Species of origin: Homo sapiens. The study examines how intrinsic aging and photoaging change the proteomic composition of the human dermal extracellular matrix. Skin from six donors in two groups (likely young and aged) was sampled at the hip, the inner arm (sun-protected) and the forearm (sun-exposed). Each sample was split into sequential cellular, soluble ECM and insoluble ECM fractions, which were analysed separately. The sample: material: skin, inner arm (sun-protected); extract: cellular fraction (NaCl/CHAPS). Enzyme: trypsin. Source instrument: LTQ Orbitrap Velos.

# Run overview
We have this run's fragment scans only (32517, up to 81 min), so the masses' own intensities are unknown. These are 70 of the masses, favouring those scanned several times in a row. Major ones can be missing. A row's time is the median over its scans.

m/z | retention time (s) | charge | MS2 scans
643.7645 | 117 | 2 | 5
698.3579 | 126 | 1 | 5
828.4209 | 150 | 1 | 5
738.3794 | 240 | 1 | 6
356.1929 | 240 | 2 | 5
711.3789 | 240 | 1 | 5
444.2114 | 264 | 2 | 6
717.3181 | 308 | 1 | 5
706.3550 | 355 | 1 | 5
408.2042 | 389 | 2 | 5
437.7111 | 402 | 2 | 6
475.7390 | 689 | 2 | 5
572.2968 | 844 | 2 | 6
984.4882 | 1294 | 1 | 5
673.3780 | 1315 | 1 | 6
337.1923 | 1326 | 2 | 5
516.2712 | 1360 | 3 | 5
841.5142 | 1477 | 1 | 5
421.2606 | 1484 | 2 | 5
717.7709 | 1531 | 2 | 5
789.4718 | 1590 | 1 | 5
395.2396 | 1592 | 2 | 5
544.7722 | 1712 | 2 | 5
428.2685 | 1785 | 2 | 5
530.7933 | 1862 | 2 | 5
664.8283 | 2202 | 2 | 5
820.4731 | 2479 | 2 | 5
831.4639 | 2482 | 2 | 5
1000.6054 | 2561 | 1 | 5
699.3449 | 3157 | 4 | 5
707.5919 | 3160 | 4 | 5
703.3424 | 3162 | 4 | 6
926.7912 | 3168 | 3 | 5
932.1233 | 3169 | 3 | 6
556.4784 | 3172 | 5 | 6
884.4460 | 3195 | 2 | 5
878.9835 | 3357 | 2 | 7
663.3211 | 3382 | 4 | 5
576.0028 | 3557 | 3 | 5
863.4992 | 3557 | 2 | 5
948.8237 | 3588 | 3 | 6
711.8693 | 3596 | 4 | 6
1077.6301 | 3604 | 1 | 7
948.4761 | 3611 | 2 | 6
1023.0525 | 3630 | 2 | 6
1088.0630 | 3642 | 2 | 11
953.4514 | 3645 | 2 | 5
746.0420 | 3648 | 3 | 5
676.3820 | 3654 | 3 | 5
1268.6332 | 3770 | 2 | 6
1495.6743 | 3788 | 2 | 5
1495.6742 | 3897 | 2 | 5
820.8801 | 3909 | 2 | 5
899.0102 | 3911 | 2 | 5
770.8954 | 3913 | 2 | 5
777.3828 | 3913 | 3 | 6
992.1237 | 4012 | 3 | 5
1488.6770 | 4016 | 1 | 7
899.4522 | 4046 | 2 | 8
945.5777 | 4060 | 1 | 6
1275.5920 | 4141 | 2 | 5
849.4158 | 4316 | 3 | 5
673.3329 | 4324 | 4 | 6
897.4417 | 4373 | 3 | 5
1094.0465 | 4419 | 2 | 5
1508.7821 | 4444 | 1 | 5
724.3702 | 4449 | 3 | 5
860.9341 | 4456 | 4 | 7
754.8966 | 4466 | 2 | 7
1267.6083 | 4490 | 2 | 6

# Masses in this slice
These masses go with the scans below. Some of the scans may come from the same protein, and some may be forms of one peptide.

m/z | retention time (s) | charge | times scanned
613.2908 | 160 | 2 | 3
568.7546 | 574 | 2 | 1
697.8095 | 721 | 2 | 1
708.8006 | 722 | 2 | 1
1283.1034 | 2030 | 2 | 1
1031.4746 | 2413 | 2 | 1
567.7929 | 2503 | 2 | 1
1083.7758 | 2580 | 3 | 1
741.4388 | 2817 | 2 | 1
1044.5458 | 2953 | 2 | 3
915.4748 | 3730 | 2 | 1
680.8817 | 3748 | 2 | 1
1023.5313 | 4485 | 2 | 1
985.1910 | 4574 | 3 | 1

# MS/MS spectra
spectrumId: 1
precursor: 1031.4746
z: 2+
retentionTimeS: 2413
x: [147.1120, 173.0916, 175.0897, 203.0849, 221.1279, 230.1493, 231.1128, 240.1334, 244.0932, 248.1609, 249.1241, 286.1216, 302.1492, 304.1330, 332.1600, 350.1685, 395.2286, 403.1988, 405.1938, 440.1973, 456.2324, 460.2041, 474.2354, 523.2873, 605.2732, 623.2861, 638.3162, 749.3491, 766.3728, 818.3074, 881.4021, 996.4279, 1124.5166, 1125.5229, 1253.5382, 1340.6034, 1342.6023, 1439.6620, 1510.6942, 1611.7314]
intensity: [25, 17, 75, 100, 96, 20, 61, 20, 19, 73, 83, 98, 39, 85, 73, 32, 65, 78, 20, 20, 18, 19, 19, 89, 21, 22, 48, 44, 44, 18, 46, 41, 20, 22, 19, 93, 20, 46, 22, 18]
Sequence: AMTFTAVSEKDDQDGAFTK
Est. probability: 99%
From: Bleomycin hydrolase (BLMH, Q13867)
Matched peaks:
y1: 147.1120
y2: 248.1609
y3: 395.2286
y5: 523.2873
y6: 638.3162
y7: 766.3728
y8: 881.4021
y9: 996.4279
y10: 1124.5166
y12: 1340.6034
y13: 1439.6620
y14: 1510.6942
y15: 1611.7314
b2: 203.0849
b3: 304.1330
b6: 623.2861
y2-18: 230.1493
y7-17: 749.3491
b3-18: 286.1216
b6-18: 605.2732
a2: 175.0897
internal TA: 173.0916
internal TF-28: 221.1279
internal TF-18: 231.1128
internal DQ: 244.0932
internal TF: 249.1241
internal TFT-18: 332.1600
internal TFT: 350.1685
internal SEKD: 460.2041
y10+i: 1125.5229

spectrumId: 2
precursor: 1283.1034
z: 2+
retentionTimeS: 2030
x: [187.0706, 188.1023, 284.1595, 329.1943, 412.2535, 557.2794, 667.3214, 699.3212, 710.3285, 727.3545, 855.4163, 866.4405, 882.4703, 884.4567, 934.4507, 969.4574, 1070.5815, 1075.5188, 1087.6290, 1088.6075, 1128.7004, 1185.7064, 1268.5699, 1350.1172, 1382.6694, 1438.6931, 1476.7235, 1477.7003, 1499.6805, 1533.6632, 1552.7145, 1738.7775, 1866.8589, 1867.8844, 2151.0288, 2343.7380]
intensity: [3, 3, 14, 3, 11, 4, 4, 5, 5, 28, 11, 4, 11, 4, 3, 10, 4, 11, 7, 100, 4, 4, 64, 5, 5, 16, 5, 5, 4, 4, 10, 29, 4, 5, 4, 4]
Sequence: GETGAP(ox)GLKGENGLP(ox)GENGAP(ox)GPMGPR
Est. probability: 70%
From: Collagen alpha-1(III) chain (COL3A1, P02461), if the peptide is right
Matched peaks:
y3: 329.1943
y5: 557.2794
y7: 727.3545
y9: 855.4163
y10: 969.4574
y13: 1268.5699
y15: 1438.6931
y16: 1552.7145
y18: 1738.7775
y19: 1866.8589
y22(2+): 1075.5188
b2: 187.0706
b8: 699.3212
b10: 884.4567
y7-17: 710.3285
b10-18: 866.4405
internal P(ox)GL: 284.1595
internal P(ox)GLK: 412.2535

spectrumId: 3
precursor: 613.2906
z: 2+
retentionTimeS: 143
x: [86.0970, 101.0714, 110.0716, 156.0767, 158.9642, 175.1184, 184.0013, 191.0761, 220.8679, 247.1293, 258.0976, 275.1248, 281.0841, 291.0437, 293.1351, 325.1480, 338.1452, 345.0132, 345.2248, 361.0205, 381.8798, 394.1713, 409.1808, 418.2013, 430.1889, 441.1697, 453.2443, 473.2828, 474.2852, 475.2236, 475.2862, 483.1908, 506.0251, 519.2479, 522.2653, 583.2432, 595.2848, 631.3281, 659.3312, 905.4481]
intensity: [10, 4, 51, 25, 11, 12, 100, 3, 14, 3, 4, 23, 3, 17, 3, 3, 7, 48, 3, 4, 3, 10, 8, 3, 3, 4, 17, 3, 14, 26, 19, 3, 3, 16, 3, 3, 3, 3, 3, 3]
Sequence: no peptide assigned

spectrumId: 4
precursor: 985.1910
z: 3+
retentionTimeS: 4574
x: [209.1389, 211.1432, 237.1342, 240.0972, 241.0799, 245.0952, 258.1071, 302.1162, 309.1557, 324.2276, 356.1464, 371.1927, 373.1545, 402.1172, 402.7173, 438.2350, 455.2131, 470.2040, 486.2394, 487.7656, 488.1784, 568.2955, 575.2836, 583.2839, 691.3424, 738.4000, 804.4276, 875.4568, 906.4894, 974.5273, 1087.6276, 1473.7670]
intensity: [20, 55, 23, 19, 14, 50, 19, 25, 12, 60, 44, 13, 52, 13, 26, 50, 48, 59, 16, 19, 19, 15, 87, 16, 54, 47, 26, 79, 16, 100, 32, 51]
Sequence: HVPEEVLAVLEQEPIILPAWDPM(ox)GALA
Est. probability: 60%
Runners-up: HVPEEVLAVLEQEPIILPAWDP(ox)MGALA, probability 25%
The fragments leave the site open.
From: Bleomycin hydrolase (BLMH, Q13867)
Matched peaks (top candidate):
y6: 575.2836
b2: 237.1342
b6: 691.3424
b7: 804.4276
b7(2+): 402.7173
b8: 875.4568
b8(2+): 438.2350
b9: 974.5273
b9(2+): 487.7656
b10: 1087.6276
b13: 1473.7670
a2: 209.1389
internal PI: 211.1432
internal EQ-18: 240.0972
internal PM(ox): 245.0952
internal EQ: 258.1071
internal WD: 302.1162
internal PII: 324.2276
internal PEE: 356.1464
internal LEQ: 371.1927
internal PM(ox)GA: 373.1545
internal VPEE: 455.2131
internal PAWD: 470.2040
internal PM(ox)GAL: 486.2394
internal PEEVL: 568.2955

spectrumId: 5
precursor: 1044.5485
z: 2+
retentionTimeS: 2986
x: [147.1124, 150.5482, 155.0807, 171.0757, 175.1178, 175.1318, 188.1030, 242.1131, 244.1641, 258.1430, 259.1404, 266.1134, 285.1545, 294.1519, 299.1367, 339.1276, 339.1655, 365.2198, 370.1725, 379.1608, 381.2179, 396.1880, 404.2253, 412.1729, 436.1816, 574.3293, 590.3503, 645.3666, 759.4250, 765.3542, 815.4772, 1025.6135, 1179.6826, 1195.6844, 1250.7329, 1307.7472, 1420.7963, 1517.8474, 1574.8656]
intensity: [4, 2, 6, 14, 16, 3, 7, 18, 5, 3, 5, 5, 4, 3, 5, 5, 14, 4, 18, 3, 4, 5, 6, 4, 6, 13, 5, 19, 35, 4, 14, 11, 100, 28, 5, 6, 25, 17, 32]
Sequence: not identified

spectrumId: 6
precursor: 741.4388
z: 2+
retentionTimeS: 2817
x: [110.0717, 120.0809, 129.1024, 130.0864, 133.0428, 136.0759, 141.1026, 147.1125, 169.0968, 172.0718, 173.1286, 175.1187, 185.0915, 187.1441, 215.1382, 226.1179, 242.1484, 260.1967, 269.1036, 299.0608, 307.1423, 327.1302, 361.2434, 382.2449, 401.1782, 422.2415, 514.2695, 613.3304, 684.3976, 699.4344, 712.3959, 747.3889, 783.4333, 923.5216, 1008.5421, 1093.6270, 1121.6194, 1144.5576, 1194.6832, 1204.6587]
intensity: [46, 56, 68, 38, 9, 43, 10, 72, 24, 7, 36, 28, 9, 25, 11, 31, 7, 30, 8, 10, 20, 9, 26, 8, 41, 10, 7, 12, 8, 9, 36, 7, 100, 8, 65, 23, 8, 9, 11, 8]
Sequence: REDLVVAPAGITLK
Est. probability: 99%
From: Inosine-5'-monophosphate dehydrogenase 2 (IMPDH2, P12268)
Matched peaks:
y1: 147.1125
y2: 260.1967
y3: 361.2434
y7: 699.4344
b3: 401.1782
b4: 514.2695
b5: 613.3304
b6: 712.3959
b7: 783.4333
b10: 1008.5421
b11: 1121.6194
y1-18: 129.1024
y1-17: 130.0864
b12-18: 1204.6587
a6: 684.3976
a11: 1093.6270
internal AP-28: 141.1026
internal AP: 169.0968
internal IT-28: 187.1441
internal IT: 215.1382
internal PAG: 226.1179
internal AGI: 242.1484

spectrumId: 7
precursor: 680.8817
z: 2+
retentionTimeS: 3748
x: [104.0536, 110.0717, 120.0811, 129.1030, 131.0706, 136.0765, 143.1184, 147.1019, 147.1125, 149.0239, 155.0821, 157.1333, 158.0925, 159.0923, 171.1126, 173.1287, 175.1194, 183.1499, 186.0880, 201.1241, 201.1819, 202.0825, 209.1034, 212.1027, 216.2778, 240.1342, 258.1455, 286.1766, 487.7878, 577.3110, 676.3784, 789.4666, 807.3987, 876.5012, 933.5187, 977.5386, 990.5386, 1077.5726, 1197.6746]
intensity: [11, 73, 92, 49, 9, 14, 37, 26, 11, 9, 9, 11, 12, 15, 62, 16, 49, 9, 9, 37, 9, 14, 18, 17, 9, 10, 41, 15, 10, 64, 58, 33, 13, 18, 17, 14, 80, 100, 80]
Sequence: LGLSGGSLVSMLAR
Est. probability: 99%
From: 6-phosphogluconolactonase (PGLS, O95336)
Matched peaks:
y1: 175.1194
y5: 577.3110
y6: 676.3784
y7: 789.4666
y8: 876.5012
y9: 933.5187
y10: 990.5386
y11: 1077.5726
b2: 171.1126
y1-17: 158.0925
a2: 143.1184
internal LS-28: 173.1287
internal LS: 201.1241
internal SGG: 202.0825
internal GLS-18: 240.1342
internal GLS: 258.1455
imm(M): 104.0536

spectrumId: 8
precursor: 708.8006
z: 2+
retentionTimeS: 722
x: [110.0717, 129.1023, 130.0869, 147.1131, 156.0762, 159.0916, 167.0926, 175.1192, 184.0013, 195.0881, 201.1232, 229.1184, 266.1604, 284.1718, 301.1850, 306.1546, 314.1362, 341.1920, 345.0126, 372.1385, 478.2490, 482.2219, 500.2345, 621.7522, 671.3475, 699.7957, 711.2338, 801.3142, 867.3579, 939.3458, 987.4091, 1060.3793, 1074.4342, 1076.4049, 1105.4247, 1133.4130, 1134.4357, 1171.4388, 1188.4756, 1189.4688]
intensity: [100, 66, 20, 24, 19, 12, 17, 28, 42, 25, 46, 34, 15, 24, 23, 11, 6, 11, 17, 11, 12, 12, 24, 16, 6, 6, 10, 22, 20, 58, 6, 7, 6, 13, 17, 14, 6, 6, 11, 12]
Sequence: VENSWGEDHGHK plus a sodium ion in place of a proton (+21.982 Da), site not determined
Est. probability: 90%
From: Bleomycin hydrolase (BLMH, Q13867)
Matched peaks:
y1: 147.1131
y2: 284.1718
y3: 341.1920
y4: 478.2490
y7: 801.3142
y8: 987.4091
y9: 1074.4342
y10: 1188.4756
b2: 229.1184
b8: 939.3458
b9: 1076.4049
b10: 1133.4130
y1-18: 129.1023
y1-17: 130.0869
y2-18: 266.1604
y10-17: 1171.4388
a2: 201.1232
a10: 1105.4247
precursor-18(2+): 699.7957
internal HG-28: 167.0926
internal HG: 195.0881
imm(H): 110.0717
imm(W): 159.0916
y10+i: 1189.4688

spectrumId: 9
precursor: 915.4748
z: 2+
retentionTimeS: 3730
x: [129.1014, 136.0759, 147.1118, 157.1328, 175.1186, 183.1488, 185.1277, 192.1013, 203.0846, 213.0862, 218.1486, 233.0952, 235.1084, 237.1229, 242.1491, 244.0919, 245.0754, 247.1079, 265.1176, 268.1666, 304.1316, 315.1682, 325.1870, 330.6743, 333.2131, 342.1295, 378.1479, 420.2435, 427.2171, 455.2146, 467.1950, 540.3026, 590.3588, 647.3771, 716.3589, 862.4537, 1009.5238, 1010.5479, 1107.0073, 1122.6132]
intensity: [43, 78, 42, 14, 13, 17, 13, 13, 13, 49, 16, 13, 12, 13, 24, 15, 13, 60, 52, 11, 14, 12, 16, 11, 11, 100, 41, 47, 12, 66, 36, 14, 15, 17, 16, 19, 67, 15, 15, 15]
Sequence: YTMALQIFSQGGISSVK
Est. probability: 99%
From: Protein-glutamine gamma-glutamyltransferase E (TGM3, Q08188)
Matched peaks:
y1: 147.1118
y3: 333.2131
y4: 420.2435
y6: 590.3588
y7: 647.3771
y9: 862.4537
y10: 1009.5238
y11: 1122.6132
b2: 265.1176
b4: 467.1950
y1-18: 129.1014
b2-18: 247.1079
b3-18: 378.1479
a2: 237.1229
internal AL-28: 157.1328
internal AL: 185.1277
internal MA: 203.0846
internal TM: 233.0952
internal FS: 235.1084
internal LQ: 242.1491
internal TMA: 304.1316
internal GGIS: 315.1682
imm(Y): 136.0759

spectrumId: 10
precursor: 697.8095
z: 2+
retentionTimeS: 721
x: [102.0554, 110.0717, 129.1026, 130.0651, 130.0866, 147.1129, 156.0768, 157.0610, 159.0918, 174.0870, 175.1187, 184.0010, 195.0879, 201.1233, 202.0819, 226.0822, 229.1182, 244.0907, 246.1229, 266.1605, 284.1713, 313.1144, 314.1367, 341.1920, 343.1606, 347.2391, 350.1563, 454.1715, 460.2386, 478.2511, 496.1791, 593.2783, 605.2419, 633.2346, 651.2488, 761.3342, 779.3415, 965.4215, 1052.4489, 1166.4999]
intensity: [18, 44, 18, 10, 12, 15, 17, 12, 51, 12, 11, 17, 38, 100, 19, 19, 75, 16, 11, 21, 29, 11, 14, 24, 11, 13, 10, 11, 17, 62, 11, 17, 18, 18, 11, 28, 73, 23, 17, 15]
Compared with scan 8, this peptide measures about 21.98 Da lighter. Recurring here: scan 8's b2, y1, y2, y3 and y4. Shifted by that mass: that scan's y7 to 779.3415, y8 to 965.4215, y9 to 1052.4489, y10 to 1166.4999.
Sequence: VENSWGEDHGHK
Est. probability: 99%
From: Bleomycin hydrolase (BLMH, Q13867)
Matched peaks:
y1: 147.1129
y2: 284.1713
y3: 341.1920
y4: 478.2511
y5: 593.2783
y7: 779.3415
y8: 965.4215
y9: 1052.4489
y10: 1166.4999
b2: 229.1182
b3: 343.1606
y1-18: 129.1026
y1-17: 130.0866
y2-18: 266.1605
y4-18: 460.2386
y7-18: 761.3342
a2: 201.1233
internal NS-28: 174.0870
internal HG: 195.0879
internal NS: 202.0819
internal EN-18: 226.0822
internal EN: 244.0907
imm(E): 102.0554
imm(H): 110.0717
imm(W): 159.0918

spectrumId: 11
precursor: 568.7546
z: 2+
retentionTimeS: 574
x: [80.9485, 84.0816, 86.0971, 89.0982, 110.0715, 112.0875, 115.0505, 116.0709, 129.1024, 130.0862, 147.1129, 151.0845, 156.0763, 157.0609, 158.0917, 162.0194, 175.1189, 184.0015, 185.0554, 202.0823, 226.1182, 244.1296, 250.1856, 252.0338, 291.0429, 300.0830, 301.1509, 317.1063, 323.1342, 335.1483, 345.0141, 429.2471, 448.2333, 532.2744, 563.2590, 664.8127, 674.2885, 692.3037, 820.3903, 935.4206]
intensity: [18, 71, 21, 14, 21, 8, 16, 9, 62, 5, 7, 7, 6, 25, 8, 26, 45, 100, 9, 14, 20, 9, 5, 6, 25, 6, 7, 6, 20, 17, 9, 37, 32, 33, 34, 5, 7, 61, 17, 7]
Sequence: SNDKEDLC(cam)R
Est. probability: 99%
From: Serine protease inhibitor Kazal-type 5 (SPINK5, Q9NQ38)
Matched peaks:
y1: 175.1189
y2: 335.1483
y3: 448.2333
y4: 563.2590
y5: 692.3037
y6: 820.3903
y7: 935.4206
b2: 202.0823
b3: 317.1063
y1-17: 158.0917
y5-18: 674.2885
b2-17: 185.0554
b3-17: 300.0830
imm(K-17): 84.0816
imm(L/I): 86.0971
imm(R-17): 112.0875

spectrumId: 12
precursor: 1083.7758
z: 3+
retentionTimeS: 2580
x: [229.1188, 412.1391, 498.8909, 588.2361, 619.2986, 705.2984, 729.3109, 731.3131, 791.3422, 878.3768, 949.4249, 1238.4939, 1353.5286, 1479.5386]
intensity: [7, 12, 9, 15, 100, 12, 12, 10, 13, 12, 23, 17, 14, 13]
Sequence: C(cam)NHGFILSHNNDC(cam)IDVDEC(cam)ASGN(deam)GNLC(cam)R
Est. probability: 90%
From: Fibrillin-1 (FBN1, P35555)
Matched peaks:
y5: 619.2986
y7: 791.3422
y8: 878.3768
y9: 949.4249
y11: 1238.4939
y12: 1353.5286
b3: 412.1391
b6: 729.3109
b12(2+): 705.2984
internal ID: 229.1188

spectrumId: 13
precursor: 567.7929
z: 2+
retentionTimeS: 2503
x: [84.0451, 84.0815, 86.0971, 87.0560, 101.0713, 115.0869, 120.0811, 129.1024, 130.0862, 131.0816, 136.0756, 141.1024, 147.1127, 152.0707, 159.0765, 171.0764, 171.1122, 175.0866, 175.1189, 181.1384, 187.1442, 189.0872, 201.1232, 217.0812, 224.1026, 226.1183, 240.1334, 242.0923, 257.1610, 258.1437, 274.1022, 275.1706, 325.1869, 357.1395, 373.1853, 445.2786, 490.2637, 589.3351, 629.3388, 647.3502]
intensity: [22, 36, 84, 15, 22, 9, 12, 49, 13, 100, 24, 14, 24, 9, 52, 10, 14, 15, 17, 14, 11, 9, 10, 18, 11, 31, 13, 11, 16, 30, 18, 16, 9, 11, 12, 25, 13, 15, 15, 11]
Sequence: SADTLW(ox)GIQK
Est. probability: 90%
From: L-lactate dehydrogenase A chain (LDHA, P00338)
Matched peaks:
y1: 147.1127
y2: 275.1706
y4: 445.2786
y5: 647.3502
b2: 159.0765
b3: 274.1022
y1-18: 129.1024
y1-17: 130.0862
y2-18: 257.1610
y2-17: 258.1437
b4-18: 357.1395
a2: 131.0816
internal GI: 171.1122
internal DT-28: 189.0872
internal DT: 217.0812
internal LW(ox)G: 373.1853
imm(Q-17): 84.0451
imm(K-17): 84.0815
imm(L/I): 86.0971
imm(Q): 101.0713

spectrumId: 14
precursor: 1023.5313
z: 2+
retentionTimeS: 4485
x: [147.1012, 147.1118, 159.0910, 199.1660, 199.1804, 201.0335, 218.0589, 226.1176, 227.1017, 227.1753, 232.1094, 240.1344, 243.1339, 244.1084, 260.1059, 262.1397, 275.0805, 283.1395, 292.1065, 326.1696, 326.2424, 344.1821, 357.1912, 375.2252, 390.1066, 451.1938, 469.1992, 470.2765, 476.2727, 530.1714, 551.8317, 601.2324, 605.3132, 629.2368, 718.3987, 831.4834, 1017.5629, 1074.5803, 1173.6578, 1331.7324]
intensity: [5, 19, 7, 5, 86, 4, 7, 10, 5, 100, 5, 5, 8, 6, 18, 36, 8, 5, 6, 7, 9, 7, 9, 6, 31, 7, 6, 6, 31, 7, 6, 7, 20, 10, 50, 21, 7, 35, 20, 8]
Sequence: ILVC(cam)GGDGTVGWILETIDK
Est. probability: 99%
From: Diacylglycerol kinase alpha (DGKA, P23743)
Matched peaks:
y1: 147.1118
y2: 262.1397
y3: 375.2252
y4: 476.2727
y5: 605.3132
y6: 718.3987
y7: 831.4834
y8: 1017.5629
y9: 1074.5803
y10: 1173.6578
y12: 1331.7324
b2: 227.1753
b3: 326.2424
a2: 199.1804
internal C(cam)G: 218.0589
internal VC(cam)-28: 232.1094
internal LE: 243.1339
internal GW: 244.1084
internal VC(cam): 260.1059
internal C(cam)GG: 275.0805
internal LET-18: 326.1696
internal LET: 344.1821
internal GWI: 357.1912
internal C(cam)GGD: 390.1066
internal GWIL: 470.2765
imm(W): 159.0910

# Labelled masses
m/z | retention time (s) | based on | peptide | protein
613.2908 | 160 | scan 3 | unknown | -
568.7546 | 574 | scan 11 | SNDKEDLC(cam)R | SPINK5
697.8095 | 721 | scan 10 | VENSWGEDHGHK | BLMH
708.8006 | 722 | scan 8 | VENSWGEDHGHK plus a sodium ion in place of a proton (+21.982 Da), site not determined | BLMH
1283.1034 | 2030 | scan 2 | GETGAP(ox)GLKGENGLP(ox)GENGAP(ox)GPMGPR (uncertain) | COL3A1, if the peptide is right
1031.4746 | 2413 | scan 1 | AMTFTAVSEKDDQDGAFTK | BLMH
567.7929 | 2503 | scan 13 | SADTLW(ox)GIQK | LDHA
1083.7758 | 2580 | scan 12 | C(cam)NHGFILSHNNDC(cam)IDVDEC(cam)ASGN(deam)GNLC(cam)R | FBN1
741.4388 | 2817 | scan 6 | REDLVVAPAGITLK | IMPDH2
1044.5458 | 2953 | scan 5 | unknown | -
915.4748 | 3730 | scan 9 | YTMALQIFSQGGISSVK | TGM3
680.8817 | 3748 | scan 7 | LGLSGGSLVSMLAR | PGLS
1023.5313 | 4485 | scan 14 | ILVC(cam)GGDGTVGWILETIDK | DGKA
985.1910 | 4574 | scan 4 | HVPEEVLAVLEQEPIILPAWDPM(ox)GALA (site uncertain) | BLMH

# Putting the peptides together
- Scans 1, 4, 8 and 10: 3 peptides of Bleomycin hydrolase (BLMH, Q13867). These scans cover residues 373-391, 394-405 and 428-454 of its 455 residues.